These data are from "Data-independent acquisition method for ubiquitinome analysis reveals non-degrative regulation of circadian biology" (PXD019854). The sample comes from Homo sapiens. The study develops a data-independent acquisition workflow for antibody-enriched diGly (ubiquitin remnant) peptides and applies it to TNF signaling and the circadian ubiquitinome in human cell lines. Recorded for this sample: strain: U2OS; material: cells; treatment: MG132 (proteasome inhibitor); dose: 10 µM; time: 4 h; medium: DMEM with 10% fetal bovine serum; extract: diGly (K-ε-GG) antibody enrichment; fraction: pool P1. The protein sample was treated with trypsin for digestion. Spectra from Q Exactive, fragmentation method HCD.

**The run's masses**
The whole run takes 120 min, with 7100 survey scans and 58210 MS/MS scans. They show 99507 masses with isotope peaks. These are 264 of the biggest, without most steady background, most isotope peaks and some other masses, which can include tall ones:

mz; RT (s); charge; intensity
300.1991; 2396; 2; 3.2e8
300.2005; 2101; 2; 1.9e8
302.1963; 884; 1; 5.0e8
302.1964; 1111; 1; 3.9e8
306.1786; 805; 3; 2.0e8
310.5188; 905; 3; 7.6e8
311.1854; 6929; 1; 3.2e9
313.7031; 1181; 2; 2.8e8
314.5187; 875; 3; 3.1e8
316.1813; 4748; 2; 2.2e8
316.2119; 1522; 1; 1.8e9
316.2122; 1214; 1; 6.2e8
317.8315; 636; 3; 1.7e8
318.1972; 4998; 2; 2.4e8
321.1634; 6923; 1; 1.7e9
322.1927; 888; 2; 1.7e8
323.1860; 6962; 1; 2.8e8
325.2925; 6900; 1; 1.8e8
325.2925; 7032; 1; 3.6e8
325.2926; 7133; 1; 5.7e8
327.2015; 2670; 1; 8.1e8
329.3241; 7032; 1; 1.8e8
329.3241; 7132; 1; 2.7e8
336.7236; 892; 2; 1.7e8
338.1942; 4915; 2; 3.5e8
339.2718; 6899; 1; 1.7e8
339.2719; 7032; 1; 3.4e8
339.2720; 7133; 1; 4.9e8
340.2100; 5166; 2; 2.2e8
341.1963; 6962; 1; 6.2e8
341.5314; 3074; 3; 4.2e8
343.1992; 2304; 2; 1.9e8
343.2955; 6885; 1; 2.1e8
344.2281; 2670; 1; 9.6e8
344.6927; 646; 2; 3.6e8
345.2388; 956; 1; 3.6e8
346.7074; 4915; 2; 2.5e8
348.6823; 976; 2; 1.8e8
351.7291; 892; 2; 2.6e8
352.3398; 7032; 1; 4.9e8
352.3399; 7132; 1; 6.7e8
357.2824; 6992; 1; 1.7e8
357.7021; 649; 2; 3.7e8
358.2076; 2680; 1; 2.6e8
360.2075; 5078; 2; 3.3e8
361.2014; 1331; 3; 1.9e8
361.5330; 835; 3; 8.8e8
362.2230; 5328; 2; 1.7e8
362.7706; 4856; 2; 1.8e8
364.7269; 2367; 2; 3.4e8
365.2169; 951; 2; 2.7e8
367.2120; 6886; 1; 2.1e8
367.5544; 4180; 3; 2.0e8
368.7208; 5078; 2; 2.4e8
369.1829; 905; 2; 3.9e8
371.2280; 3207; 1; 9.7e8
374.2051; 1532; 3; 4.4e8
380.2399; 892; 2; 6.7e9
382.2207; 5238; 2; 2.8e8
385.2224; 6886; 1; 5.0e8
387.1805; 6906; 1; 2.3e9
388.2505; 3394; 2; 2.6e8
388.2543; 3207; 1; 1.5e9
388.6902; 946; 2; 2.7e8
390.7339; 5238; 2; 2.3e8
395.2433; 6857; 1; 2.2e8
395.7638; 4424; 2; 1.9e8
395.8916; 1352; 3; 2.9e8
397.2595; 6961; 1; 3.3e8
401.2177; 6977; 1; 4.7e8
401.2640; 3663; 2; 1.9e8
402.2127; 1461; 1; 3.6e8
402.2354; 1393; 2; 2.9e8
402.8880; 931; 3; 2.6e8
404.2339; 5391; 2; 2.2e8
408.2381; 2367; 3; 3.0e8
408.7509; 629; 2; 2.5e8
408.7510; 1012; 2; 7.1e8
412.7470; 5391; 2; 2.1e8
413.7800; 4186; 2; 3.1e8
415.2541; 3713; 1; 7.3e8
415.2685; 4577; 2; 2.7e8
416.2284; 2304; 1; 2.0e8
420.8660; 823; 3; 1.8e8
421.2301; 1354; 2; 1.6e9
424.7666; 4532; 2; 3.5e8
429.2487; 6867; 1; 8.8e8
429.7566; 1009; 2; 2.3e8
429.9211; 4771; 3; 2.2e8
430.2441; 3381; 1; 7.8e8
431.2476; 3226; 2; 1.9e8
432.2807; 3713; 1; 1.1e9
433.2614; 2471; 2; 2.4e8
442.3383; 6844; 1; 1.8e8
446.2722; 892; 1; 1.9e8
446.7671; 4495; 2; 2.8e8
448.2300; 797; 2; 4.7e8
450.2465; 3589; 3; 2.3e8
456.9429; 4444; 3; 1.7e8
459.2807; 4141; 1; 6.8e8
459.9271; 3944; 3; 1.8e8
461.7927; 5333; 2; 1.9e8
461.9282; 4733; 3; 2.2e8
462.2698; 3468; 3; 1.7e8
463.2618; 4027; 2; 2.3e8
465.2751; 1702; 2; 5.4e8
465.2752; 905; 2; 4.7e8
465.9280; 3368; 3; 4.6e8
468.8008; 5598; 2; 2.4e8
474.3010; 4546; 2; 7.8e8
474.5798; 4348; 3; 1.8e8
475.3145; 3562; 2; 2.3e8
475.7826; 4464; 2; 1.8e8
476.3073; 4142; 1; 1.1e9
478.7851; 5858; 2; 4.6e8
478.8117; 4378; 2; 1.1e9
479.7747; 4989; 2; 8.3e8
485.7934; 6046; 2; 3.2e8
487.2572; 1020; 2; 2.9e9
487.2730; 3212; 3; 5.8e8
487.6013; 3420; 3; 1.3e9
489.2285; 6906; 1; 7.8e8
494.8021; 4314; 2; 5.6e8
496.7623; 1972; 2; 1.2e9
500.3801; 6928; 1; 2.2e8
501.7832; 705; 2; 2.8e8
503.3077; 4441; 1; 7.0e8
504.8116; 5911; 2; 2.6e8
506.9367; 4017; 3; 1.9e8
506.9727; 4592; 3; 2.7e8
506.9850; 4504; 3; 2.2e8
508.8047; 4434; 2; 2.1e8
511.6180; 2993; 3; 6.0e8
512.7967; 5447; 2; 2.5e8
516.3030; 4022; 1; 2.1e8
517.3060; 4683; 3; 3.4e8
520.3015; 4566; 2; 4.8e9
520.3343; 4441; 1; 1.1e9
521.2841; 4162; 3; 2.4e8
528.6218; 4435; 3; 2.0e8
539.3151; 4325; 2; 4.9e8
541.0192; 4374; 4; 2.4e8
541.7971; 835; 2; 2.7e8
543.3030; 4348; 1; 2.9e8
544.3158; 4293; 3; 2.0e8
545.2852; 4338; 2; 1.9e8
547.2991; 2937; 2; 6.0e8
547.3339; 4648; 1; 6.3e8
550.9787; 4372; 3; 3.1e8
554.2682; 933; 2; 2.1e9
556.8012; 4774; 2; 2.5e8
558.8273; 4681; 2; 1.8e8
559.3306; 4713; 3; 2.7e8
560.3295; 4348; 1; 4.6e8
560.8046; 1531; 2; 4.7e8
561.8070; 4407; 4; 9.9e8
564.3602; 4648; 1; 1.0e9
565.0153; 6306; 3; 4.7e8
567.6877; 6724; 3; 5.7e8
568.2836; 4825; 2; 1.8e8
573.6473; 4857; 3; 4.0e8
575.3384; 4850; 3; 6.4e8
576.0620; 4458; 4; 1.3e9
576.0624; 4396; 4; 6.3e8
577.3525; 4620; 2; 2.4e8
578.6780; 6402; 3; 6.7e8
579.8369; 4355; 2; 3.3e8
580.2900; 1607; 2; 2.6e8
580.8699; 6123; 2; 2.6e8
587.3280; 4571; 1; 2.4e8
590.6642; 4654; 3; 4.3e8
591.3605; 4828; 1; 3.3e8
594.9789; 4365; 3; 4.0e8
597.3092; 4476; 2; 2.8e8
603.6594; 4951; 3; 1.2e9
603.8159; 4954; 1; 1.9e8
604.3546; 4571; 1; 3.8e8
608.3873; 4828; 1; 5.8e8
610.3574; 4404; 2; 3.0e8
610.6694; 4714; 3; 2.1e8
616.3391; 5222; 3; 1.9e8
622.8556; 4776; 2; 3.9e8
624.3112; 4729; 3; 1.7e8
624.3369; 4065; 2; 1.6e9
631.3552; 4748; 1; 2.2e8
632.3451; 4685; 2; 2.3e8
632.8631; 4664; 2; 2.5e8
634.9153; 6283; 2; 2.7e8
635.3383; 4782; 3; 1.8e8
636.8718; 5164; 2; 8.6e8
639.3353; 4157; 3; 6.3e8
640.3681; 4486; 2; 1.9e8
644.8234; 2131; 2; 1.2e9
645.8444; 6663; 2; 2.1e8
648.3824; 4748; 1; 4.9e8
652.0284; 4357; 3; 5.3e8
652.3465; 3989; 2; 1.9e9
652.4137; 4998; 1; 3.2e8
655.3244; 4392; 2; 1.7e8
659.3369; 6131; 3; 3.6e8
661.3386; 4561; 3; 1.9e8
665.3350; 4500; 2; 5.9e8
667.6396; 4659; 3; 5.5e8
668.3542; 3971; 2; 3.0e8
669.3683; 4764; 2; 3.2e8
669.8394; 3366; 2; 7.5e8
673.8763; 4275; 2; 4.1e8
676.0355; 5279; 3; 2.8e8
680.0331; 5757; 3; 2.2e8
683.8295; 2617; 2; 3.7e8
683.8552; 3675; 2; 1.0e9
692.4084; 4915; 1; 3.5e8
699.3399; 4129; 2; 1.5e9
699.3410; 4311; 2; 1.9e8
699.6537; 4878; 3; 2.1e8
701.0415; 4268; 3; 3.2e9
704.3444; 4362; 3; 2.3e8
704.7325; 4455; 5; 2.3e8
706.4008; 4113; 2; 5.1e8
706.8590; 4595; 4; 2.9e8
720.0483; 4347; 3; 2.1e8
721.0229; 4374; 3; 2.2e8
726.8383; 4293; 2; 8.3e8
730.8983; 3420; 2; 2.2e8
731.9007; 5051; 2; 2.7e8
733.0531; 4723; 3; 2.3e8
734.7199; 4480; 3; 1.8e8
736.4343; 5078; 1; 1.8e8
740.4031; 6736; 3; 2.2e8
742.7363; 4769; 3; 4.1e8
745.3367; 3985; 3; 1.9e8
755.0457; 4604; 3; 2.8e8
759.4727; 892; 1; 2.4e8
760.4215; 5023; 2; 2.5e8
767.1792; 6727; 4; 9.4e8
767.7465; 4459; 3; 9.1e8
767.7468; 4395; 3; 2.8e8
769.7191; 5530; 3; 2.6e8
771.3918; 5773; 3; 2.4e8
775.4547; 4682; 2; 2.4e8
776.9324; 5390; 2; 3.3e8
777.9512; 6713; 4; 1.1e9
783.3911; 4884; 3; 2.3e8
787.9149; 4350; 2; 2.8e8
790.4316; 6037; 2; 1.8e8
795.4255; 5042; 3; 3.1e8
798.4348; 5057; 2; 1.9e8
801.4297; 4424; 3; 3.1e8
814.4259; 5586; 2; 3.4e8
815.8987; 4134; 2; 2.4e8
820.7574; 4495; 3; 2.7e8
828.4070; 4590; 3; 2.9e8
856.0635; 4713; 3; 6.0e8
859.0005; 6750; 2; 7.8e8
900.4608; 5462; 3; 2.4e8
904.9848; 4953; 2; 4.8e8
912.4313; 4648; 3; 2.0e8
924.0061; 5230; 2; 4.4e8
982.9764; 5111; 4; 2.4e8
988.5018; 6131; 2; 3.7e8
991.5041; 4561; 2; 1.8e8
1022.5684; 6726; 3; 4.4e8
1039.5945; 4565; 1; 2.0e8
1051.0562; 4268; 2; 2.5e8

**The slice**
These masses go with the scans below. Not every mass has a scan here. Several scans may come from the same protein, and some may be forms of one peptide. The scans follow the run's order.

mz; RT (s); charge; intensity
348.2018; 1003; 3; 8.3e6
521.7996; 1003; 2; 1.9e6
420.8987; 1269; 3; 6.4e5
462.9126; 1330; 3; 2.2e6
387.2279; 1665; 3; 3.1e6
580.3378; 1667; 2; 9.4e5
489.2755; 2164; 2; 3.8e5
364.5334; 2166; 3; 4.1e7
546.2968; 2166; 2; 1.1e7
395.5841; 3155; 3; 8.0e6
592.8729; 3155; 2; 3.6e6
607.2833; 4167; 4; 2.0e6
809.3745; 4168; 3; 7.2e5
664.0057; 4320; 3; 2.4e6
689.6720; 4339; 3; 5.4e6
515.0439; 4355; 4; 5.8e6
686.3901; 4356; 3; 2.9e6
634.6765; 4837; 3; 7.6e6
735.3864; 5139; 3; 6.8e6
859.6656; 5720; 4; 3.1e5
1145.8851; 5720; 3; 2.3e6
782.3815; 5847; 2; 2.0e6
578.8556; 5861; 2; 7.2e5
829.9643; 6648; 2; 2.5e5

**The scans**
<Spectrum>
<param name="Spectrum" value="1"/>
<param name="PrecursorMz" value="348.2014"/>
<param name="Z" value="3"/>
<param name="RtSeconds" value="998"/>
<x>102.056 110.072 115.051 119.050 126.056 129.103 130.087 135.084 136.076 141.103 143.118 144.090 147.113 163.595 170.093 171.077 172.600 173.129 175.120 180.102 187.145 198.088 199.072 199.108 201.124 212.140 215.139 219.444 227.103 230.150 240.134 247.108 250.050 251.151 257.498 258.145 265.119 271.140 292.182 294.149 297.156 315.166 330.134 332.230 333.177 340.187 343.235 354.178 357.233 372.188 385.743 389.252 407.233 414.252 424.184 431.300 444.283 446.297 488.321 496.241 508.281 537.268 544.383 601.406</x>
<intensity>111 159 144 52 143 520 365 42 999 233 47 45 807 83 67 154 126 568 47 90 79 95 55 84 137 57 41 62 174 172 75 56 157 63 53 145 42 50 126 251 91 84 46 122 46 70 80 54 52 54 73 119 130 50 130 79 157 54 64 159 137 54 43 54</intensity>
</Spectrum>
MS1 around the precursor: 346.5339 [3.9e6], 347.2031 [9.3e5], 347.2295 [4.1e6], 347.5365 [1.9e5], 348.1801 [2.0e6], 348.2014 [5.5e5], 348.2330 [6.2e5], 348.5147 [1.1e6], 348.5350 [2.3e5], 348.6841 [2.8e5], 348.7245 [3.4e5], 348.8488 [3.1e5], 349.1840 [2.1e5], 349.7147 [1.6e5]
Matched peaks:
147.113 → y1 +K
389.252 → y2 +K(gg)
488.321 → y3 +V
601.406 → y4 +L
414.252 → y6^2 +PE
129.103 → y1-18
130.087 → y1-17
198.088 → b2-18
199.072 → b2-17
424.184 → b4-18
537.268 → b5-18
340.187 → int(PEL)
102.056 → imm E
ID: QSPELVK(gg)K
Est. probability: 0.99
Not ruled out: none
From: Protein OS-9 (OS9, Q13438)

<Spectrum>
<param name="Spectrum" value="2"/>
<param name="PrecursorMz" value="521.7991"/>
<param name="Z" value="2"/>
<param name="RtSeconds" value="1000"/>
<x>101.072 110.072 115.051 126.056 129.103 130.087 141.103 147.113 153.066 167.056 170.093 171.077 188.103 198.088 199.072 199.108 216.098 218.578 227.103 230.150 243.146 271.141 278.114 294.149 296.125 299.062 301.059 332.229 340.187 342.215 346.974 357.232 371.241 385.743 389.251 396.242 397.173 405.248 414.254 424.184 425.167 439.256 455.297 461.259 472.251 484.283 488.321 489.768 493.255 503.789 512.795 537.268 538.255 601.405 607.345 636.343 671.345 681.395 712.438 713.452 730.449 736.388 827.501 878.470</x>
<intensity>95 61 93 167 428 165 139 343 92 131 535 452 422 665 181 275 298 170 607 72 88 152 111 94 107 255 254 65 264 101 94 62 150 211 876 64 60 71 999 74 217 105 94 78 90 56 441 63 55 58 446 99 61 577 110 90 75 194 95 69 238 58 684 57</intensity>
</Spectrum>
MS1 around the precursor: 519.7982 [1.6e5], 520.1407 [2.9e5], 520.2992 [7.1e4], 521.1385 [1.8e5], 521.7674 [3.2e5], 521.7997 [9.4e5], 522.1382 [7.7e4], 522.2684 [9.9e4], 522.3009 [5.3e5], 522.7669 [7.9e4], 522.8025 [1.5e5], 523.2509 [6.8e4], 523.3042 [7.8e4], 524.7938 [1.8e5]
Same neutral mass as scan 1, in a different charge state and at about the same time. Recurring here: that scan's y1, y2, y3, y4 and y6^2.
Matched peaks:
147.113 → y1 +K
389.251 → y2 +K(gg)
488.321 → y3 +V
601.405 → y4 +L
730.449 → y5 +E
827.501 → y6 +P
414.254 → y6^2
216.098 → b2 +QS
129.103 → y1-18
130.087 → y1-17
371.241 → y2-18
712.438 → y5-18
405.248 → y6-18^2
198.088 → b2-18
199.072 → b2-17
296.125 → b3-17
424.184 → b4-18
425.167 → b4-17
537.268 → b5-18
538.255 → b5-17
636.343 → b6-18
878.470 → b7-18
101.072 → a1
188.103 → a2
512.795 → precursor-18^2
199.108 → int(PE-28)
227.103 → int(PE)
340.187 → int(PEL)
342.215 → int(VK(gg))
439.256 → int(PELV)
455.297 → int(LVK(gg))
681.395 → int(PELVK(gg))
ID: QSPELVK(gg)K
Est. probability: 0.99
Not ruled out: none
From: Protein OS-9 (OS9, Q13438)

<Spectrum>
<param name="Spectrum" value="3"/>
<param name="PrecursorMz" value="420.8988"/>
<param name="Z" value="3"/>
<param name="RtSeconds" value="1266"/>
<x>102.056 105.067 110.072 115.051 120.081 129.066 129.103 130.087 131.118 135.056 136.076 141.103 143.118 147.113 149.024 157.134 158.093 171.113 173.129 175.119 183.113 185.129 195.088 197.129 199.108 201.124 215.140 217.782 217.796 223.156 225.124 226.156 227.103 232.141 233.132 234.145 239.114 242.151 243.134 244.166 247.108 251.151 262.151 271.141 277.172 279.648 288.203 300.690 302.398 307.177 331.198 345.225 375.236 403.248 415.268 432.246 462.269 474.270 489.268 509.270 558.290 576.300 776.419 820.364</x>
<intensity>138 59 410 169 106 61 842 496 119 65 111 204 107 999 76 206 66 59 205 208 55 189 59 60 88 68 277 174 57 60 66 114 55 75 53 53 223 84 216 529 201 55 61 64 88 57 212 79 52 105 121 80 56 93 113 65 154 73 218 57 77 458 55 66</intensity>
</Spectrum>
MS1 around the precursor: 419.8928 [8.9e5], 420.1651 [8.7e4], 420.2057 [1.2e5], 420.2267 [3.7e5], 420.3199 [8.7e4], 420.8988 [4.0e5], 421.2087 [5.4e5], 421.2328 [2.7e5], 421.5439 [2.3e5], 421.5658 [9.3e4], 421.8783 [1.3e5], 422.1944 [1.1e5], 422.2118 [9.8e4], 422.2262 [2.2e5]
Matched peaks:
147.113 → y1 +K
244.166 → y2 +P
331.198 → y3 +S
432.246 → y4 +T
489.268 → y5 +G
576.300 → y6 +S
776.419 → y8 +SI
243.134 → b2 +LE
509.270 → b9^2
129.103 → y1-18
130.087 → y1-17
226.156 → y2-18
558.290 → y6-18
279.648 → y6-18^2
225.124 → b2-18
215.140 → a2
102.056 → imm E
ID: LEK(gg)SISGTSPK
Est. probability: 0.99
Not ruled out: none
From: Ephrin-A3 (EFNA3, P52797)

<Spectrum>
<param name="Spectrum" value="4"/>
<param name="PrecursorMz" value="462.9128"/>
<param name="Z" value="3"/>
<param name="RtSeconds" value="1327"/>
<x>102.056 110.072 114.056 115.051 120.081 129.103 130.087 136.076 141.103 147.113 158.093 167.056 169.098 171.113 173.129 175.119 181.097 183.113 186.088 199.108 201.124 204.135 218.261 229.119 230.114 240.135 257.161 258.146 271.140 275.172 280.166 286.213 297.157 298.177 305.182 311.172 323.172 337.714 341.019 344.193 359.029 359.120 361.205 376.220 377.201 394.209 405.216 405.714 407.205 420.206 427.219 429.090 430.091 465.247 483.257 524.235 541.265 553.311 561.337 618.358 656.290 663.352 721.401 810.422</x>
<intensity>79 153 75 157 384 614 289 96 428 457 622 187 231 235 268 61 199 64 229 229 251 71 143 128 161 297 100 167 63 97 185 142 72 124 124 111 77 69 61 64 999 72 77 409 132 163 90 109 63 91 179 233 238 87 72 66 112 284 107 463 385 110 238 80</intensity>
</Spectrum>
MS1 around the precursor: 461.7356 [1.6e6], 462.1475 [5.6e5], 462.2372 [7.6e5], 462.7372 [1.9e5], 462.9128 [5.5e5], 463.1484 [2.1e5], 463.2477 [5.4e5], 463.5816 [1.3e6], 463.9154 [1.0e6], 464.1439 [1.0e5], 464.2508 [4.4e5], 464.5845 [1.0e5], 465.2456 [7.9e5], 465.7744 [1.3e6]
Matched peaks:
147.113 → y1 +K
275.172 → y2 +Q
376.220 → y3 +T
618.358 → y4 +K(gg)
199.108 → b2 +PT
298.177 → b3 +V
427.219 → b4 +E
541.265 → b5 +N
656.290 → b6 +D
129.103 → y1-18
130.087 → y1-17
257.161 → y2-18
258.146 → y2-17
181.097 → b2-18
280.166 → b3-18
524.235 → b5-17
171.113 → a2
359.120 → int(END)
102.056 → imm E
ID: PTVENDLK(gg)TQK
Est. probability: 0.99
Not ruled out: none
From: Centrosomal protein of 295 kDa (CEP295, Q9C0D2)

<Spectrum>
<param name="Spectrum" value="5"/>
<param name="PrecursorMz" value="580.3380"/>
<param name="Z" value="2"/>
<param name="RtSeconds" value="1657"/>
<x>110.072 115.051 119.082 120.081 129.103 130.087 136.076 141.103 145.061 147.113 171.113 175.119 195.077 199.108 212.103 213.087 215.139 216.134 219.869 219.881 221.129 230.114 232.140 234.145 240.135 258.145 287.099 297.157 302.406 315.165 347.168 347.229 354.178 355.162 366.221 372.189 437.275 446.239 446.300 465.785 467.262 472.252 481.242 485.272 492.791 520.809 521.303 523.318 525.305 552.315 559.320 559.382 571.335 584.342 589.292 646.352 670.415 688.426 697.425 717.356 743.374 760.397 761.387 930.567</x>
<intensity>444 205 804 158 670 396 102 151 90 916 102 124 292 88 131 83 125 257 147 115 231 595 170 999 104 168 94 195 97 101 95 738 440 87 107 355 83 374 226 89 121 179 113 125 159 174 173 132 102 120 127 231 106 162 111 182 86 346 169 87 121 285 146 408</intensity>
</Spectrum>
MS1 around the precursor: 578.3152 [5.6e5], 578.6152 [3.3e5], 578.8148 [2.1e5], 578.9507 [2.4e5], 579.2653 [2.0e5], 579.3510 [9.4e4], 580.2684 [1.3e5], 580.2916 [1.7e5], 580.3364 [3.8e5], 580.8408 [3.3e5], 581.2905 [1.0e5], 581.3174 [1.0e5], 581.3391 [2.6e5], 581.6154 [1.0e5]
Matched peaks:
147.113 → y1 +K
234.145 → y2 +S
347.229 → y3 +L
446.300 → y4 +V
559.382 → y5 +L
688.426 → y6 +E
930.567 → y7 +K(gg)
465.785 → y7^2
230.114 → b2 +TQ
472.252 → b3 +K(gg)
129.103 → y1-18
130.087 → y1-17
216.134 → y2-18
215.139 → y4-17^2
670.415 → y6-18
520.809 → y8-18^2
521.303 → y8-17^2
212.103 → b2-18
213.087 → b2-17
571.335 → precursor-18^2
354.178 → int(K(gg)E-18)
372.189 → int(K(gg)E)
467.262 → int(K(gg)EL-18)
485.272 → int(K(gg)EL)
584.342 → int(K(gg)ELV)
ID: TQK(gg)ELVLSK
Est. probability: 0.99
Not ruled out: none
From: Centrosomal protein of 295 kDa (CEP295, Q9C0D2)

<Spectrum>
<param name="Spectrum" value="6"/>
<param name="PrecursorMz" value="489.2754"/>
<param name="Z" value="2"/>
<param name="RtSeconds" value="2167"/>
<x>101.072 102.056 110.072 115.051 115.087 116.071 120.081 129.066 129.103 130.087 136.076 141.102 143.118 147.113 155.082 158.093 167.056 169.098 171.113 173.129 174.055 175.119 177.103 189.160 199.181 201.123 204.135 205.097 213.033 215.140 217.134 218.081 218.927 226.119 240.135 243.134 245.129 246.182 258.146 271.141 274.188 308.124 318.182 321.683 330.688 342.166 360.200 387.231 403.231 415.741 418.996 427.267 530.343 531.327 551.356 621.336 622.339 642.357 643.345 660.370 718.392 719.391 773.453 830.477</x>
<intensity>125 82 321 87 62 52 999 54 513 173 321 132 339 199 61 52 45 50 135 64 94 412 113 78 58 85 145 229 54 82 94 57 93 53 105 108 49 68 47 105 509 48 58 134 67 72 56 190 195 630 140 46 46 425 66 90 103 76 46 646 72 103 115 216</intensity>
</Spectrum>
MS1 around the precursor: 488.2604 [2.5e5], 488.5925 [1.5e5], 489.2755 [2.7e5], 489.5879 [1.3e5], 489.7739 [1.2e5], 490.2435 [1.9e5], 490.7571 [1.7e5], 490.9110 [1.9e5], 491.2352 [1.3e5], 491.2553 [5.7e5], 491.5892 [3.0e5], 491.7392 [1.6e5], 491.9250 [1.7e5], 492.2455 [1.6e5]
Matched peaks:
175.119 → y1 +R
274.188 → y2 +V
403.231 → y3 +E
531.327 → y4 +K
660.370 → y5 +E
330.688 → y5^2
773.453 → y6 +I
387.231 → y6^2
830.477 → y7 +G
415.741 → y7^2
205.097 → b2 +FG
318.182 → b3 +I
158.093 → y1-17
642.357 → y5-18
643.345 → y5-17
321.683 → y5-18^2
177.103 → a2
143.118 → int(GI-28)
171.113 → int(GI)
215.140 → int(IE-28)
240.135 → int(EK-18)
243.134 → int(IE)
258.146 → int(EK)
102.056 → imm E
120.081 → imm F
ID: FGIEKEVR
Est. probability: 0.99
Not ruled out: none
From: Hepatocyte growth factor-regulated tyrosine kinase substrate (HGS, O14964)

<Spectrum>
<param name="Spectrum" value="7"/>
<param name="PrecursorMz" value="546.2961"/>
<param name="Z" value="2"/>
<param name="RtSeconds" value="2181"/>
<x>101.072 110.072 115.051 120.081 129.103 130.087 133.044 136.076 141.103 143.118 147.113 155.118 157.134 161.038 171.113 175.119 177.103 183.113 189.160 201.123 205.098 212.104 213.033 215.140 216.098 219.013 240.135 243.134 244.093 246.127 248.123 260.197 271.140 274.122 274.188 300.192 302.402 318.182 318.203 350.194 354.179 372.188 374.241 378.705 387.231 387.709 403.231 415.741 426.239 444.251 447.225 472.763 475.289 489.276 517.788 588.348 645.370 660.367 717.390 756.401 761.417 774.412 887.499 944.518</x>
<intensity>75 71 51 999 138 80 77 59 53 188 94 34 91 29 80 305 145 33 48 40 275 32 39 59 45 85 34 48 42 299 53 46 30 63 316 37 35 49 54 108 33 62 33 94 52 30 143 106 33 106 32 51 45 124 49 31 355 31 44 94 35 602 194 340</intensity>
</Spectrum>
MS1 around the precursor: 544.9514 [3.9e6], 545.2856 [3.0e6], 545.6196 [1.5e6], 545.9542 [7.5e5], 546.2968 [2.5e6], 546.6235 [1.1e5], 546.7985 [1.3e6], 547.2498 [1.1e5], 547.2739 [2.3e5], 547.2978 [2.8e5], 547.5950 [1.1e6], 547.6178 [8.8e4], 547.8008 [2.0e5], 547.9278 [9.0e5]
Relative to scan 6, this peptide measures about 114.04 Da heavier. The peaks in common include scan 6's b2, b3, y1, y2 and y3. Moved by the same mass, divided by the ion's charge: that scan's y4 to 645.370, y5 to 774.412, y5^2 to 387.709, y6 to 887.499, y6^2 to 444.251.
Matched peaks:
175.119 → y1 +R
274.188 → y2 +V
403.231 → y3 +E
645.370 → y4 +K(gg)
774.412 → y5 +E
387.709 → y5^2
887.499 → y6 +I
444.251 → y6^2
944.518 → y7 +G
472.763 → y7^2
205.098 → b2 +FG
318.182 → b3 +I
447.225 → b4 +E
756.401 → y5-18
378.705 → y5-18^2
177.103 → a2
143.118 → int(GI-28)
171.113 → int(GI)
215.140 → int(IE-28)
243.134 → int(IE)
354.179 → int(EK(gg)-18)
372.188 → int(EK(gg))
120.081 → imm F
ID: FGIEK(gg)EVR
Est. probability: 0.99
Not ruled out: none
From: Hepatocyte growth factor-regulated tyrosine kinase substrate (HGS, O14964)

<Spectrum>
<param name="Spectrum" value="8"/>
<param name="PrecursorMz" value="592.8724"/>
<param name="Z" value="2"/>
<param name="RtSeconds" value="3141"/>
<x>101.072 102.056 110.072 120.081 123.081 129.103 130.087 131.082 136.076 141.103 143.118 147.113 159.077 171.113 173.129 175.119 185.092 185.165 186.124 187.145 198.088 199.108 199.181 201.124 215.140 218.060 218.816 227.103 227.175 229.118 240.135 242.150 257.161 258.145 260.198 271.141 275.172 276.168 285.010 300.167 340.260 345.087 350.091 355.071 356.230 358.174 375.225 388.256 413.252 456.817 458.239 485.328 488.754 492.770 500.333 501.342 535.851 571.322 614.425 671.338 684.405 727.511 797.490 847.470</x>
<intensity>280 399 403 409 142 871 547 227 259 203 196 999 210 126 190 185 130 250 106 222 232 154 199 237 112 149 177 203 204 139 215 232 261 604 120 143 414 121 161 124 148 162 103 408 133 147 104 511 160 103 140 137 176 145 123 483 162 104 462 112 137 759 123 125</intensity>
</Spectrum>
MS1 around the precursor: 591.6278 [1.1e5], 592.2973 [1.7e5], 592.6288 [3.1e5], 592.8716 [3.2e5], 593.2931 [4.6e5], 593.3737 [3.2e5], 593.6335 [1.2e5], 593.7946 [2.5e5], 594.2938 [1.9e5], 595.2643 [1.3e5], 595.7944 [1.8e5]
Matched peaks:
147.113 → y1 +K
275.172 → y2 +Q
388.256 → y3 +L
501.342 → y4 +L
614.425 → y5 +L
727.511 → y6 +L
485.328 → y7^2 +K(gg)
159.077 → b2 +AS
458.239 → b4 +GK(gg)
571.322 → b5 +L
684.405 → b6 +L
797.490 → b7 +L
129.103 → y1-18
130.087 → y1-17
257.161 → y2-18
258.145 → y2-17
198.088 → b3-18
131.082 → a2
340.260 → int(LLL)
413.252 → int(GK(gg)L)
101.072 → imm Q
ID: ASGK(gg)LLLLQK
Est. probability: 0.99
Not ruled out: none
From: Chromodomain-helicase-DNA-binding protein 4 (CHD4, Q14839)

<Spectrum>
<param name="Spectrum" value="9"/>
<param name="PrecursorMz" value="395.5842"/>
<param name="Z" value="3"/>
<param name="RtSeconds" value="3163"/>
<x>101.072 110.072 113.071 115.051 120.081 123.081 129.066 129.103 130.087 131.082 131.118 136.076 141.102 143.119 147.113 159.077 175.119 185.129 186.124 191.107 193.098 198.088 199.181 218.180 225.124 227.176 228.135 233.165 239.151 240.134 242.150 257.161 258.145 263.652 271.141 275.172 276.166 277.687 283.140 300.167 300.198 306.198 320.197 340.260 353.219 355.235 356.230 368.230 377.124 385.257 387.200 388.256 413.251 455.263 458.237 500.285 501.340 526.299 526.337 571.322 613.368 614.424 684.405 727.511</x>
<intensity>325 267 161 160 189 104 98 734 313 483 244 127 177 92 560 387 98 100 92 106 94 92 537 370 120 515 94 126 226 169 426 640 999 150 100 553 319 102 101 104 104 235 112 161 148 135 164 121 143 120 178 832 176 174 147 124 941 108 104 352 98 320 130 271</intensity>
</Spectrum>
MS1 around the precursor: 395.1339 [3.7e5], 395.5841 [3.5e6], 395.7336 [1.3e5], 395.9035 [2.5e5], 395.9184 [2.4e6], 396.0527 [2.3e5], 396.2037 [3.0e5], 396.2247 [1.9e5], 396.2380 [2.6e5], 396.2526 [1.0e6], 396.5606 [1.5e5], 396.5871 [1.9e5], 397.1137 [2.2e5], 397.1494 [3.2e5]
Same neutral mass as scan 8, at another charge and at about the same time. Recurring here: that scan's b5, b6, y1, y2, y3, y4, y5 and y6.
Matched peaks:
147.113 → y1 +K
275.172 → y2 +Q
388.256 → y3 +L
501.340 → y4 +L
614.424 → y5 +L
727.511 → y6 +L
159.077 → b2 +AS
458.237 → b4 +GK(gg)
571.322 → b5 +L
684.405 → b6 +L
129.103 → y1-18
130.087 → y1-17
257.161 → y2-18
258.145 → y2-17
198.088 → b3-18
131.082 → a2
340.260 → int(LLL)
355.235 → int(LLQ)
387.200 → int(SGK(gg))
413.251 → int(GK(gg)L)
500.285 → int(SGK(gg)L)
526.337 → int(GK(gg)LL)
101.072 → imm Q
ID: ASGK(gg)LLLLQK
Est. probability: 0.99
Not ruled out: none
From: Chromodomain-helicase-DNA-binding protein 4 (CHD4, Q14839)

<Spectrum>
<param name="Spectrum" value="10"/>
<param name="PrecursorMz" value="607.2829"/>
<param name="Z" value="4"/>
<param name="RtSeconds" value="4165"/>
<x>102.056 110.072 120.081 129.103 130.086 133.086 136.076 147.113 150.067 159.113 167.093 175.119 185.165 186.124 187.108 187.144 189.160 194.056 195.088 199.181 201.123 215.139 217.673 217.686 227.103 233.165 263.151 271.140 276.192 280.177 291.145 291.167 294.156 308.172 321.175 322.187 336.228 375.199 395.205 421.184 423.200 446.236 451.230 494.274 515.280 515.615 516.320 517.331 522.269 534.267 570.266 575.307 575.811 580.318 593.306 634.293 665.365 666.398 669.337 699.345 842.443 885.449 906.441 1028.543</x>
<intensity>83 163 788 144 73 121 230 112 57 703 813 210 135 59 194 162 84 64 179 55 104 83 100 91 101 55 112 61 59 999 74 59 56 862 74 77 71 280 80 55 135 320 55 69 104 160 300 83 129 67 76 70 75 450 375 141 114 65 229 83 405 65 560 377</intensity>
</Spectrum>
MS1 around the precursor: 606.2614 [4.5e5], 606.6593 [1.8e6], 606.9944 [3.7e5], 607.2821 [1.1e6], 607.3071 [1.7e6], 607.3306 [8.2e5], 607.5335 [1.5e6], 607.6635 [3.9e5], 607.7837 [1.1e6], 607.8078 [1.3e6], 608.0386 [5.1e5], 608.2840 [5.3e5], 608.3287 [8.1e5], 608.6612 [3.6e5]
Matched peaks:
175.119 → y1 +R
375.199 → y3 +AE
446.236 → y4 +A
593.306 → y5 +F
423.200 → b4
522.269 → b5 +V
669.337 → b6 +F
201.123 → a2
395.205 → a4
494.274 → a5
294.156 → int(GHV)
102.056 → imm E
110.072 → imm H
120.081 → imm F
ID: VEGHVFPEFK(gg)ESDAM(ox)FAAER
Est. probability: 0.90
Not ruled out: none
From: Hepatocyte growth factor-regulated tyrosine kinase substrate (HGS, O14964)
Probably co-isolated: LVARPEPATGYTLEFR, 3+, precursor 607.33. Ions: y2 322.187, y3 451.230, y5 665.365, b6 666.398, y7 885.449

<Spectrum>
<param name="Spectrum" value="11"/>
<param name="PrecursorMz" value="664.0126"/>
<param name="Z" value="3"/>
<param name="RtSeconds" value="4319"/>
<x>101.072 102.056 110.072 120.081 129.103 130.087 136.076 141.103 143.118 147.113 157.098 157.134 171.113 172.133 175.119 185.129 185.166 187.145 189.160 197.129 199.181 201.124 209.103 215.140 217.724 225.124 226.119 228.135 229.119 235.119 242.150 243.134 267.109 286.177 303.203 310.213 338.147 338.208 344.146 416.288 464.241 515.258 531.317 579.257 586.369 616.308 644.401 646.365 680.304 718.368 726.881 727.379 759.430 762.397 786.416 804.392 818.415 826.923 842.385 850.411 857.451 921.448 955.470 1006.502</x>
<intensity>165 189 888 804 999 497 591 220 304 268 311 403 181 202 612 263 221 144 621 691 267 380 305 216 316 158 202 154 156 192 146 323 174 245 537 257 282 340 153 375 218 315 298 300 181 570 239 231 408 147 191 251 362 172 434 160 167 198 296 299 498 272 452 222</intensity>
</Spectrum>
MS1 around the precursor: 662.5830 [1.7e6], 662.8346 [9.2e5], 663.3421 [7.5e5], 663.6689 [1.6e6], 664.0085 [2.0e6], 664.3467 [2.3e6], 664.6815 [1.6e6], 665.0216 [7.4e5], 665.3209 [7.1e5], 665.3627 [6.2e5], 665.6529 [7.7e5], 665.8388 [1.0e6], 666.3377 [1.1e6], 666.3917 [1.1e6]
Matched peaks: none made
ID: no reliable match

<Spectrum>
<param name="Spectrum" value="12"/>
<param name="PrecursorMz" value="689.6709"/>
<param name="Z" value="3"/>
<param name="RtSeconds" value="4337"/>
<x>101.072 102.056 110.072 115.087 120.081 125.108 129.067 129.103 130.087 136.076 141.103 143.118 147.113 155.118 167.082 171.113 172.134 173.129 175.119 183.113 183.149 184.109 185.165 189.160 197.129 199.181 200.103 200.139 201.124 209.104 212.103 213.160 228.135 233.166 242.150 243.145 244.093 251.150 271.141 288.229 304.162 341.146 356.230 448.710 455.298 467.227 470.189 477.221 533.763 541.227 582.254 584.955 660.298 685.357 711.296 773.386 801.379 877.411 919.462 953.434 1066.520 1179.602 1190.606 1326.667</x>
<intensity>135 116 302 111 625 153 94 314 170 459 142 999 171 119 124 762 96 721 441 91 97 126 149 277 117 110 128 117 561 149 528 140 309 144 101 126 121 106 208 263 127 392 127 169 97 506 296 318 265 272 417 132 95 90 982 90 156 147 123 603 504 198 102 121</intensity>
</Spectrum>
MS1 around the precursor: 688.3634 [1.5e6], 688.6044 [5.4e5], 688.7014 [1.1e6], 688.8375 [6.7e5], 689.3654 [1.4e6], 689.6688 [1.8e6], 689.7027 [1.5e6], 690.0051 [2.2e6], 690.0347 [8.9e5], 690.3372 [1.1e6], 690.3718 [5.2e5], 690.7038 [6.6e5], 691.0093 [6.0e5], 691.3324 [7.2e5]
Matched peaks:
175.119 → y1 +R
304.162 → y2 +E
467.227 → y3 +Y
582.254 → y4 +D
711.296 → y5 +E
953.434 → y6 +K(gg)
477.221 → y6^2
1066.520 → y7 +L
533.763 → y7^2
1179.602 → y8 +I
1326.667 → y9 +F
201.124 → b2 +LS
183.113 → b2-18
173.129 → a2
184.109 → int(PN-28)
212.103 → int(PN)
244.093 → int(NE)
341.146 → int(PNE)
356.230 → int(LK(gg))
470.189 → int(PNEE)
541.227 → int(PNEEA)
102.056 → imm E
120.081 → imm F
136.076 → imm Y
ID: LSPNEEAFILK(gg)EDYER
Est. probability: 0.99
Not ruled out: none
From: Centrosomal protein of 295 kDa (CEP295, Q9C0D2)

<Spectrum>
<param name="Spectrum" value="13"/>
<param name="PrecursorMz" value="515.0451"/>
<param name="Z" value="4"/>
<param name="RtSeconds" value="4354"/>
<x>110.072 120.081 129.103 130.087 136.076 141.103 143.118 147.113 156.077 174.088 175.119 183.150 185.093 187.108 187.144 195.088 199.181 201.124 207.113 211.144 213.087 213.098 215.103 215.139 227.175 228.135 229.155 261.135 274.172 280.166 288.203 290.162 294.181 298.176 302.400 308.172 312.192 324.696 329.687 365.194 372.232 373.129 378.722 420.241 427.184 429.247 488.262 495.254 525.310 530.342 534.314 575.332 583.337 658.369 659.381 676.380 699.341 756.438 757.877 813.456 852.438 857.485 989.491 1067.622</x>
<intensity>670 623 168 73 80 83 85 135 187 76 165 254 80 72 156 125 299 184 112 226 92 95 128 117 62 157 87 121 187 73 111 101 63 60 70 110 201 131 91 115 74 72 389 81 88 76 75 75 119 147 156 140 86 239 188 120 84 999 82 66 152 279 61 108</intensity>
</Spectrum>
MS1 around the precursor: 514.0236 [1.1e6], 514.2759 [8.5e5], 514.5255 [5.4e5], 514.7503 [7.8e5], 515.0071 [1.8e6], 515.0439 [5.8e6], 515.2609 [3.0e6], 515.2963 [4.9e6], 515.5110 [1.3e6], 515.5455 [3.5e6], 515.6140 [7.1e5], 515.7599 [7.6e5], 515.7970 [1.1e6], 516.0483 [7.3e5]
Matched peaks:
175.119 → y1 +R
288.203 → y2 +I
530.342 → y3 +K(gg)
659.381 → y4 +E
756.438 → y5 +P
378.722 → y5^2
857.485 → y6 +T
429.247 → y6^2
1067.622 → y8 +PL
534.314 → y8^2
308.172 → b3 +GLH
365.194 → b4 +G
575.332 → b6 +PL
676.380 → b7 +T
420.241 → y6-18^2
525.310 → y8-18^2
290.162 → b3-18
658.369 → b7-18
329.687 → b7-18^2
143.118 → a2
183.150 → int(PL-28)
185.093 → int(SP)
187.144 → int(LT-28)
195.088 → int(HG)
211.144 → int(PL)
215.139 → int(LT)
228.135 → int(LN)
280.166 → int(SPL-18)
294.181 → int(PLT-18)
298.176 → int(SPL)
312.192 → int(PLT)
110.072 → imm H
ID: GLHGPLTLNSPLTPEK(gg)IR
Est. probability: 0.99
Not ruled out: none
From: Aldehyde oxidase (AOX1, Q06278)

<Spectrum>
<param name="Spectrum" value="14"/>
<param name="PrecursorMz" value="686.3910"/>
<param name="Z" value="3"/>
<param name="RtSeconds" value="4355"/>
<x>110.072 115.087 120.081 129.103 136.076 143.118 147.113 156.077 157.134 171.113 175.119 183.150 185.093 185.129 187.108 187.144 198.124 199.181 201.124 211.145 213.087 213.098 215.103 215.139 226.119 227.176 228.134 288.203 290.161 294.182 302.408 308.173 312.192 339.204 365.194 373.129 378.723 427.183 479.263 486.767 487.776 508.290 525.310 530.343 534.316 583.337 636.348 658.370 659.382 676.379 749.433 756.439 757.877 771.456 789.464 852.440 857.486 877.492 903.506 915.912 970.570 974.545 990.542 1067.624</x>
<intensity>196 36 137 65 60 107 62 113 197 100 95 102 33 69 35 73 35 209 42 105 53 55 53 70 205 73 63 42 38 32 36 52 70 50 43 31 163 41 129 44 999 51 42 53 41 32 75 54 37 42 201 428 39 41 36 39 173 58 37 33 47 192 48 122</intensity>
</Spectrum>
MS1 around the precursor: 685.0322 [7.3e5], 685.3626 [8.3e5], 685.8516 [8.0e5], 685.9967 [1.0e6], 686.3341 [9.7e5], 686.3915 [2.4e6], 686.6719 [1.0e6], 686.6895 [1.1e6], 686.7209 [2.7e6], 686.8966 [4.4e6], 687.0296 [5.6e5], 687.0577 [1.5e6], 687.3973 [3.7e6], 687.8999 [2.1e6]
Same neutral mass as scan 13, in a different charge state and at about the same time. Recurring here: scan 13's y2, y3, y4, y5, y5^2, y6, y8 and y8^2.
Matched peaks:
175.119 → y1 +R
288.203 → y2 +I
530.343 → y3 +K(gg)
659.382 → y4 +E
756.439 → y5 +P
378.723 → y5^2
857.486 → y6 +T
970.570 → y7 +L
1067.624 → y8 +P
534.316 → y8^2
171.113 → b2 +GL
308.173 → b3 +H
365.194 → b4 +G
676.379 → b7 +PLT
789.464 → b8 +L
903.506 → b9 +N
990.542 → b10 +S
525.310 → y8-18^2
290.161 → b3-18
658.370 → b7-18
771.456 → b8-18
486.767 → b10-18^2
143.118 → a2
294.182 → int(PLT-18)
312.192 → int(PLT)
110.072 → imm H
ID: GLHGPLTLNSPLTPEK(gg)IR
Est. probability: 0.99
Not ruled out: none
From: Aldehyde oxidase (AOX1, Q06278)

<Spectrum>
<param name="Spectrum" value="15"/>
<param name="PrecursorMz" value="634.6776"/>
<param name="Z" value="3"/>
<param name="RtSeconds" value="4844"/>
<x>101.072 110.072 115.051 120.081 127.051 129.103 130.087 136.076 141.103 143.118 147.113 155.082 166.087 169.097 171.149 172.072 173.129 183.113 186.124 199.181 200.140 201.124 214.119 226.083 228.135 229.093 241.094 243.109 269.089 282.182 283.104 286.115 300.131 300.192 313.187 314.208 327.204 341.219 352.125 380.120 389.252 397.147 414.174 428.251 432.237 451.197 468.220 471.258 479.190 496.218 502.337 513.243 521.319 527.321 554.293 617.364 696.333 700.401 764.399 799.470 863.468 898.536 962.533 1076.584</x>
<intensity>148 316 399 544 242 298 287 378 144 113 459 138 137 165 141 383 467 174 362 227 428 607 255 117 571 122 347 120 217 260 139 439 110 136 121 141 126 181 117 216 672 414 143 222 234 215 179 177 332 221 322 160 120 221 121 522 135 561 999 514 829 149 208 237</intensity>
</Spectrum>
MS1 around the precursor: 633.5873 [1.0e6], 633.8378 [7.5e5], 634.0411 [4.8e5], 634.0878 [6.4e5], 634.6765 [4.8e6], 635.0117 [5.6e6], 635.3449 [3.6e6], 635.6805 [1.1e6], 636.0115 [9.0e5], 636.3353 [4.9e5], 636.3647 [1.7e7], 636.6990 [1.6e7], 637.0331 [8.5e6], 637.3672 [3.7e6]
Matched peaks:
147.113 → y1 +K
389.252 → y2 +K(gg)
502.337 → y3 +L
617.364 → y4 +D
764.399 → y5 +M(ox)
863.468 → y6 +V
432.237 → y6^2
962.533 → y7 +V
1076.584 → y8 +N
115.051 → b2 +GG
172.072 → b3 +G
286.115 → b4 +N
414.174 → b5 +Q
513.243 → b6 +V
129.103 → y1-18
130.087 → y1-17
700.401 → y5-64
799.470 → y6-64
898.536 → y7-64
269.089 → b4-17
397.147 → b5-17
496.218 → b6-17
696.333 → b8-17
173.129 → int(SL-28)
183.113 → int(SL-18)
186.124 → int(NV-28)
200.140 → int(QV-28)
201.124 → int(SL)
214.119 → int(NV)
228.135 → int(QV)
229.093 → int(GGN)
243.109 → int(NQ)
282.182 → int(VSL-18)
300.131 → int(GNQ)
300.192 → int(VSL)
313.187 → int(NVV)
314.208 → int(SLL)
327.204 → int(LNV)
341.219 → int(LLN)
428.251 → int(QVSL)
471.258 → int(DLK(gg))
101.072 → imm Q
ID: GGGNQVSLLNVVM(ox)DLK(gg)K
Est. probability: 0.99
Not ruled out: none
From: Chromodomain-helicase-DNA-binding protein 4 (CHD4, Q14839)

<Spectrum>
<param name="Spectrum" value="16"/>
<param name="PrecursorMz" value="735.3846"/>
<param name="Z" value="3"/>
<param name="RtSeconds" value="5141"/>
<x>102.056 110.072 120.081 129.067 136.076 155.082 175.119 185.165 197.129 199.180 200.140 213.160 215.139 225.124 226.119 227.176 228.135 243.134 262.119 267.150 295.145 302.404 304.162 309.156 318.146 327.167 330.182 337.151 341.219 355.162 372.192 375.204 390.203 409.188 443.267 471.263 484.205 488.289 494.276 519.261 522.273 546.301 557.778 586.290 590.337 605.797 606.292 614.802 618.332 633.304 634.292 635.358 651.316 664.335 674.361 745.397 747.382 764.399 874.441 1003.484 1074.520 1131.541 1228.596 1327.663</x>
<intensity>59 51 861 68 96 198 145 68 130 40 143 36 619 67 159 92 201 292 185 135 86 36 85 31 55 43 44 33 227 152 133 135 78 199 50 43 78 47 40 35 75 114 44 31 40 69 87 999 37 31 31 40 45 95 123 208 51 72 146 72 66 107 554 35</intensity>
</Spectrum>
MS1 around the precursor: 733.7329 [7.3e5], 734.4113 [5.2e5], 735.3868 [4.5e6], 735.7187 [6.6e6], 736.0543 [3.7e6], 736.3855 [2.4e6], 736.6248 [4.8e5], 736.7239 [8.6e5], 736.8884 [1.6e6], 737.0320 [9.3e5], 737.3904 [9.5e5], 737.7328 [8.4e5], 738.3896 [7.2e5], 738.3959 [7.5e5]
Matched peaks:
175.119 → y1 +R
304.162 → y2 +E
546.301 → y3 +K(gg)
674.361 → y4 +Q
745.397 → y5 +A
874.441 → y6 +E
1003.484 → y7 +E
1074.520 → y8 +A
1131.541 → y9 +G
1228.596 → y10 +P
614.802 → y10^2
1327.663 → y11 +V
664.335 → y11^2
243.134 → b2 +EI
390.203 → b3 +F
651.316 → b5 +FN
764.399 → b6 +I
605.797 → y10-18^2
606.292 → y10-17^2
225.124 → b2-18
372.192 → b3-18
519.261 → b4-18
633.304 → b5-18
634.292 → b5-17
102.056 → a1
215.139 → a2
129.067 → int(GA)
155.082 → int(PG)
185.165 → int(LV-28)
197.129 → int(VP)
199.180 → int(IL-28)
200.140 → int(NI-28)
213.160 → int(LV)
226.119 → int(PGA)
227.176 → int(IL)
228.135 → int(NI)
262.119 → int(FN)
267.150 → int(FF-28)
295.145 → int(FF)
341.219 → int(NIL)
355.162 → int(PGAE)
375.204 → int(FNI)
409.188 → int(FFN)
484.205 → int(PGAEE)
488.289 → int(FNIL)
522.273 → int(IFFN)
120.081 → imm F
ID: EIFFNILVPGAEEAQK(gg)ER
Est. probability: 0.99
Not ruled out: none
From: Protein OS-9 (OS9, Q13438)

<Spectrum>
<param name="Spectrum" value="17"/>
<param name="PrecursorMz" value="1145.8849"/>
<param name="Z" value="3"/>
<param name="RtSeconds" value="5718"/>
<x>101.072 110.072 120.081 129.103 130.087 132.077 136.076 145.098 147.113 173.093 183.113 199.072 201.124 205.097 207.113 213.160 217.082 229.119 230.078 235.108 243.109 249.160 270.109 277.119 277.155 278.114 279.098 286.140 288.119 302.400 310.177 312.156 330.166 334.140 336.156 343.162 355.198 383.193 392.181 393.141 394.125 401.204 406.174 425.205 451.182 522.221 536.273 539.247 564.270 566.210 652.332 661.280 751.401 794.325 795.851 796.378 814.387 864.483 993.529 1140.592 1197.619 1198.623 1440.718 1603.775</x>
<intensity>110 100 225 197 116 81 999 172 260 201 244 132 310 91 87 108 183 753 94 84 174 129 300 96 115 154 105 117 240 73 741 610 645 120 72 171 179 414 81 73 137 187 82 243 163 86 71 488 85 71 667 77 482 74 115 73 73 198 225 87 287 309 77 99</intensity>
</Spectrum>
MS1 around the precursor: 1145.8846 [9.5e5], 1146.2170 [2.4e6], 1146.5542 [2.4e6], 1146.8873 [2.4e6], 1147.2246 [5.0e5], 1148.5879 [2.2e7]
Matched peaks:
147.113 → y1 +K
310.177 → y2 +Y
425.205 → y3 +D
539.247 → y4 +N
652.332 → y5 +L
751.401 → y6 +V
864.483 → y7 +I
993.529 → y8 +E
1140.592 → y9 +F
1197.619 → y10 +G
229.119 → b2 +LD
330.166 → b3 +T
401.204 → b4 +A
564.270 → b5 +Y
794.325 → b7 +DD
129.103 → y1-18
130.087 → y1-17
522.221 → y4-17
312.156 → b3-18
383.193 → b4-18
661.280 → b6-18
201.124 → a2
536.273 → a5
145.098 → int(TA-28)
173.093 → int(TA)
199.072 → int(DT-18)
205.097 → int(GF)
207.113 → int(AY-28)
213.160 → int(IV)
217.082 → int(DT)
230.078 → int(ND)
235.108 → int(AY)
243.109 → int(NQ)
249.160 → int(IY-28)
270.109 → int(DTA-18)
277.119 → int(FE)
277.155 → int(IY)
278.114 → int(YN)
279.098 → int(YD)
286.140 → int(DLG)
288.119 → int(DTA)
334.140 → int(GFE)
336.156 → int(TAY)
343.162 → int(LND)
393.141 → int(NDY)
394.125 → int(YDD)
406.174 → int(YNQ)
451.182 → int(DTAY)
101.072 → imm Q
110.072 → imm H
120.081 → imm F
136.076 → imm Y
1198.623 → y10+i
ID: LDTAYDDLGNSGHFTIIYNQGFEIVLNDYK
Est. probability: 0.99
Not ruled out: none
From: Dipeptidyl peptidase 1 (CTSC, P53634)

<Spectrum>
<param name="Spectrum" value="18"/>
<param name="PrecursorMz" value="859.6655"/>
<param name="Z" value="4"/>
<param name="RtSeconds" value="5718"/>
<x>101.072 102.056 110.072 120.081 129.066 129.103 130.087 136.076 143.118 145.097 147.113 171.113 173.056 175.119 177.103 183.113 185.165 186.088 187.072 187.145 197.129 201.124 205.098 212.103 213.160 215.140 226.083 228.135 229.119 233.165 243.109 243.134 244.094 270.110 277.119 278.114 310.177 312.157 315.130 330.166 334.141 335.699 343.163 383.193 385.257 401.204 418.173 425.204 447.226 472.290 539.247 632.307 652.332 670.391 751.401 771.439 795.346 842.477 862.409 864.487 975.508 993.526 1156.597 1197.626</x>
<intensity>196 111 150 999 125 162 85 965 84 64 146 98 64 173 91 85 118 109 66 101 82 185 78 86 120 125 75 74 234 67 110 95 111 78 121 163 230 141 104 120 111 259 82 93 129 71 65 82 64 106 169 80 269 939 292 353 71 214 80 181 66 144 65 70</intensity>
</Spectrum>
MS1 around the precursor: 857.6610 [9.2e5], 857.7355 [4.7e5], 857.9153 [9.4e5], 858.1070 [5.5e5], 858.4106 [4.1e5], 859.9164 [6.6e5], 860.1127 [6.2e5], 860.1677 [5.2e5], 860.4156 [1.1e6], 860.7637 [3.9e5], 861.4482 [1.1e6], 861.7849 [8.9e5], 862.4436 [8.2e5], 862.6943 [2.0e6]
Same neutral mass as scan 17, at another charge and at about the same time. Recurring here: scan 17's y2, y3, y4, y5, y6, y7, y8 and y10.
Matched peaks:
147.113 → y1 +K
310.177 → y2 +Y
425.204 → y3 +D
539.247 → y4 +N
652.332 → y5 +L
751.401 → y6 +V
864.487 → y7 +I
993.526 → y8 +E
1197.626 → y10 +GF
229.119 → b2 +LD
330.166 → b3 +T
401.204 → b4 +A
129.103 → y1-18
130.087 → y1-17
975.508 → y8-18
312.157 → b3-18
383.193 → b4-18
795.346 → b15-18^2
201.124 → a2
143.118 → int(LG-28)
171.113 → int(LG)
177.103 → int(GF-28)
185.165 → int(IV-28)
186.088 → int(QG)
187.145 → int(TI-28)
197.129 → int(TI-18)
205.098 → int(GF)
213.160 → int(IV)
215.140 → int(TI)
228.135 → int(LN)
243.109 → int(NQ)
243.134 → int(EI)
277.119 → int(FE)
278.114 → int(YN)
334.141 → int(GFE)
343.163 → int(LND)
447.226 → int(GFEI)
101.072 → imm Q
102.056 → imm E
110.072 → imm H
120.081 → imm F
136.076 → imm Y
ID: LDTAYDDLGNSGHFTIIYNQGFEIVLNDYK
Est. probability: 0.90
Not ruled out: none
From: Dipeptidyl peptidase 1 (CTSC, P53634)

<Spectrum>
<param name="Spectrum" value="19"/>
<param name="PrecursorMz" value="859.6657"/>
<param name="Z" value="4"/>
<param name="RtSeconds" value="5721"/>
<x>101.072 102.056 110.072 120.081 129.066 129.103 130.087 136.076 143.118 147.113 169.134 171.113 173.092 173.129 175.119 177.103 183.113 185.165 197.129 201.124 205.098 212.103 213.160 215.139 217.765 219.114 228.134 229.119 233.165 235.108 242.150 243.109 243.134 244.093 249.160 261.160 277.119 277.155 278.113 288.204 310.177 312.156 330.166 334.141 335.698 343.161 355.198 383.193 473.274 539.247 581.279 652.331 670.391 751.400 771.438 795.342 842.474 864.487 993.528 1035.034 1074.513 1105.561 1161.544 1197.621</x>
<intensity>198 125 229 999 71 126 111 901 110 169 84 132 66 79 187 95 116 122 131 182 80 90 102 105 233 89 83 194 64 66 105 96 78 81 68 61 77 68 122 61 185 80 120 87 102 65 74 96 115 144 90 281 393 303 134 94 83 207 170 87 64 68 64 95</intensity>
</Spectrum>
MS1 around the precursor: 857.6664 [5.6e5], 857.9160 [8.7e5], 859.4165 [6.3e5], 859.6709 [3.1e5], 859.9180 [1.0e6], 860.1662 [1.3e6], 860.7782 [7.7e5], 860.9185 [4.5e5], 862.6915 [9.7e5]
The same precursor as scan 18 and at about the same time. The peaks in common include that scan's y1, y2, y4, y5, y6, y7, y8 and y10.
Matched peaks:
147.113 → y1 +K
310.177 → y2 +Y
539.247 → y4 +ND
652.331 → y5 +L
751.400 → y6 +V
864.487 → y7 +I
993.528 → y8 +E
1197.621 → y10 +GF
229.119 → b2 +LD
330.166 → b3 +T
129.103 → y1-18
130.087 → y1-17
312.156 → b3-18
383.193 → b4-18
795.342 → b15-18^2
201.124 → a2
143.118 → int(LG-28)
171.113 → int(LG)
173.092 → int(TA)
177.103 → int(GF-28)
185.165 → int(IV-28)
197.129 → int(TI-18)
205.098 → int(GF)
213.160 → int(IV)
215.139 → int(TI)
228.134 → int(LN)
235.108 → int(AY)
243.109 → int(NQ)
243.134 → int(EI)
249.160 → int(IY-28)
277.119 → int(FE)
277.155 → int(IY)
278.113 → int(YN)
334.141 → int(GFE)
343.161 → int(LND)
101.072 → imm Q
102.056 → imm E
110.072 → imm H
120.081 → imm F
136.076 → imm Y
ID: LDTAYDDLGNSGHFTIIYNQGFEIVLNDYK
Est. probability: 0.90
Not ruled out: none
From: Dipeptidyl peptidase 1 (CTSC, P53634)

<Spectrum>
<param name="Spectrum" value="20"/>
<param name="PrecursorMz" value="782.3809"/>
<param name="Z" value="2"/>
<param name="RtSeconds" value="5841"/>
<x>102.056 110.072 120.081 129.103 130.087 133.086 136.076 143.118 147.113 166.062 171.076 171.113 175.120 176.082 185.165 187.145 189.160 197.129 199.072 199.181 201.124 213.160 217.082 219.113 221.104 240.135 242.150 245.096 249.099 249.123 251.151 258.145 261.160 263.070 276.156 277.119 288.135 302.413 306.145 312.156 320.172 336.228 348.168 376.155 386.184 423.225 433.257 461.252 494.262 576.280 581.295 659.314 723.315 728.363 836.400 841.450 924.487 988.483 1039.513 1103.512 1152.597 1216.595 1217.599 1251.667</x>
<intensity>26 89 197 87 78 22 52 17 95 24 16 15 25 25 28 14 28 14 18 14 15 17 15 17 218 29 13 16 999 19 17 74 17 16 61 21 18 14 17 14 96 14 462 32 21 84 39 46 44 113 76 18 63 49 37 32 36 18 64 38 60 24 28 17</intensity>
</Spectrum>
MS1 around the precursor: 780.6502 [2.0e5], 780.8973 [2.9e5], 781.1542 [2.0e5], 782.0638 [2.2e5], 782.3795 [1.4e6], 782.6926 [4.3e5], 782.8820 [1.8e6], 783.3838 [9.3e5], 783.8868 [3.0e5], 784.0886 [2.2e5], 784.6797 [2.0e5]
Matched peaks:
147.113 → y1 +K
276.156 → y2 +E
423.225 → y3 +F
494.262 → y4 +A
581.295 → y5 +S
728.363 → y6 +F
841.450 → y7 +L
988.483 → y8 +M(ox)
1103.512 → y9 +D
1216.595 → y10 +L
249.099 → b2 +(pyro)-QH
348.168 → b3 +V
461.252 → b4 +L
576.280 → b5 +D
723.315 → b6 +M(ox)
836.400 → b7 +L
129.103 → y1-18
130.087 → y1-17
258.145 → y2-18
924.487 → y8-64
1039.513 → y9-64
1152.597 → y10-64
1251.667 → y11-64
659.314 → b6-64
221.104 → a2
320.172 → a3
433.257 → a4
185.165 → int(VL-28)
213.160 → int(VL)
219.113 → int(AF)
249.123 → int(FE-28)
261.160 → int(LF)
263.070 → int(DM(ox))
277.119 → int(FE)
288.135 → int(FSA-18)
306.145 → int(FSA)
376.155 → int(LDM(ox))
102.056 → imm E
110.072 → imm H
120.081 → imm F
1217.599 → y10+i
ID: (pyro)-QHVLDM(ox)LFSAFEK
Est. probability: 0.99
Not ruled out: none
From: General transcription factor IIF subunit 2 (GTF2F2, P13984)

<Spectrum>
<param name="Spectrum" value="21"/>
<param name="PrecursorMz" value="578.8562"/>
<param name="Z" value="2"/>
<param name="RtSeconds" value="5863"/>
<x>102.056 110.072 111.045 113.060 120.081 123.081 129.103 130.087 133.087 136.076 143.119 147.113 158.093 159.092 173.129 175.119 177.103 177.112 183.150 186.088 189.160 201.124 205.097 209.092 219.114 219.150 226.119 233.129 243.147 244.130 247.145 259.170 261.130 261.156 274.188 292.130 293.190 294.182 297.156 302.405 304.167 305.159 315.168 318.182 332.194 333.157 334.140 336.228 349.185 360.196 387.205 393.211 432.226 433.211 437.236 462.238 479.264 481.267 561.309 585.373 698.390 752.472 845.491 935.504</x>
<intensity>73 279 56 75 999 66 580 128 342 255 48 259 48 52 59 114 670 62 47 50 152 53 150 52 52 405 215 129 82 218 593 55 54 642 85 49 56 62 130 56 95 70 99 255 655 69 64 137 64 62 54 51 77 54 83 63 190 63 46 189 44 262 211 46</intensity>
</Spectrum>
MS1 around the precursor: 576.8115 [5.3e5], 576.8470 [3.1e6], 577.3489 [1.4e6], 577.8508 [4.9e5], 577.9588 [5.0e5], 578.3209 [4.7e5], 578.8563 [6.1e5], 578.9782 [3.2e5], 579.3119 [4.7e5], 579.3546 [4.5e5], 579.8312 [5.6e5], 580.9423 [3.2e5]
Matched peaks: none made
ID: no reliable match

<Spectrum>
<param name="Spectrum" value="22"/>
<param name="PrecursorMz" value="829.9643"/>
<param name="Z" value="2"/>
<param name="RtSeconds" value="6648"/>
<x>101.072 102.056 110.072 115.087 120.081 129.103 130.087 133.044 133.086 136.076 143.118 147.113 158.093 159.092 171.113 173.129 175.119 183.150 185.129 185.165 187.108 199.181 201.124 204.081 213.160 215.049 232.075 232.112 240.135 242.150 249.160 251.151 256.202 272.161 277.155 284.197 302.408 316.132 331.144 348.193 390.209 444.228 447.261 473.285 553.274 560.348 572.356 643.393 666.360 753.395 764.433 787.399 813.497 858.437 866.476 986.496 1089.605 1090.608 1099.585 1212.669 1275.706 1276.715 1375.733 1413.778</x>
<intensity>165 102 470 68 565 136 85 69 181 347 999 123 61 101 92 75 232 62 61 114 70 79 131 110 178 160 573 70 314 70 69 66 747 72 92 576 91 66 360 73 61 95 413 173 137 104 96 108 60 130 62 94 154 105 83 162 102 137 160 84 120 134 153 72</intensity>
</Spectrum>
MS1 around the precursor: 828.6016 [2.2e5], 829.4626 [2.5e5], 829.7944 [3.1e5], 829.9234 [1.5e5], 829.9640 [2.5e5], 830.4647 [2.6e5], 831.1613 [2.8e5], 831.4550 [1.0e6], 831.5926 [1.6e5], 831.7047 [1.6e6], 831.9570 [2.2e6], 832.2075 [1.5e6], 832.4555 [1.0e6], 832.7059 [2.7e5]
Matched peaks:
175.119 → y1 +R
787.399 → y6
858.437 → y7 +A
986.496 → y8 +Q
1099.585 → y9 +I
1212.669 → y10 +L
1375.733 → y11 +Y
171.113 → b1 +(cam)-I
284.197 → b2 +L
447.261 → b3 +Y
560.348 → b4 +L
158.093 → y1-17
143.118 → a1
256.202 → a2
242.150 → int(IQ)
249.160 → int(LY-28)
277.155 → int(LY)
101.072 → imm Q
110.072 → imm H
120.081 → imm F
136.076 → imm Y
159.092 → imm W
ID: (cam)-ILYLIQAWAHAFR
Est. probability: 0.80
Not ruled out: none
From: Hepatocyte growth factor-regulated tyrosine kinase substrate (HGS, O14964), if the peptide is right

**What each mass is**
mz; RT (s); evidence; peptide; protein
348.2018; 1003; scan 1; QSPELVK(gg)K; OS9
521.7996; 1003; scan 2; QSPELVK(gg)K; OS9
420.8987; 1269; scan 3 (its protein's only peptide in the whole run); LEK(gg)SISGTSPK; EFNA3 (rests on one peptide)
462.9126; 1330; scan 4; PTVENDLK(gg)TQK; CEP295
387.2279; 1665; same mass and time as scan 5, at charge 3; TQK(gg)ELVLSK; CEP295
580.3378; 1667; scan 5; TQK(gg)ELVLSK; CEP295
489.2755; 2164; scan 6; FGIEKEVR; HGS
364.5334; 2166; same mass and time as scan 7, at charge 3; FGIEK(gg)EVR; HGS
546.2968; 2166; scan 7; FGIEK(gg)EVR; HGS
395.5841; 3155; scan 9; ASGK(gg)LLLLQK; CHD4
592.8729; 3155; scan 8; ASGK(gg)LLLLQK; CHD4
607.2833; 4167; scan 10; VEGHVFPEFK(gg)ESDAM(ox)FAAER; HGS
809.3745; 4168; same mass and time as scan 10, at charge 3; VEGHVFPEFK(gg)ESDAM(ox)FAAER; HGS
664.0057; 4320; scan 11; unknown; -
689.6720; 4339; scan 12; LSPNEEAFILK(gg)EDYER; CEP295
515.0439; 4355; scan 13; GLHGPLTLNSPLTPEK(gg)IR; AOX1
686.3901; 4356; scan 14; GLHGPLTLNSPLTPEK(gg)IR; AOX1
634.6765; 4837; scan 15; GGGNQVSLLNVVM(ox)DLK(gg)K; CHD4
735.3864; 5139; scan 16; EIFFNILVPGAEEAQK(gg)ER; OS9
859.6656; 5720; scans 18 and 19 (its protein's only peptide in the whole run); LDTAYDDLGNSGHFTIIYNQGFEIVLNDYK; CTSC (rests on one peptide)
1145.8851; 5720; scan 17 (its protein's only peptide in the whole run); LDTAYDDLGNSGHFTIIYNQGFEIVLNDYK; CTSC (rests on one peptide)
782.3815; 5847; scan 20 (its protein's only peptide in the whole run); (pyro)-QHVLDM(ox)LFSAFEK; GTF2F2 (rests on one peptide)
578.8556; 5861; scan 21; unknown; -
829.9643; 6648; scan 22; (cam)-ILYLIQAWAHAFR (uncertain); HGS, if the peptide is right

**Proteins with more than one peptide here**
- Scans 1, 2 and 16: 2 peptides of Protein OS-9 (OS9, Q13438). These scans cover residues 508-515 and 620-637 of its 667 residues.
- Scans 4, 5 and 12: 3 peptides of Centrosomal protein of 295 kDa (CEP295, Q9C0D2). These scans cover residues 13-28, 1476-1484 and 1762-1772 of its 2601 residues.
- Scans 6, 7 and 10: 2 peptides of Hepatocyte growth factor-regulated tyrosine kinase substrate (HGS, O14964). These scans cover residues 137-156 and 203-210 of its 777 residues. Scan 22 may belong here too.
- Scans 8, 9 and 15: 2 peptides of Chromodomain-helicase-DNA-binding protein 4 (CHD4, Q14839). These scans cover residues 1001-1017 and 1048-1057 of its 1912 residues.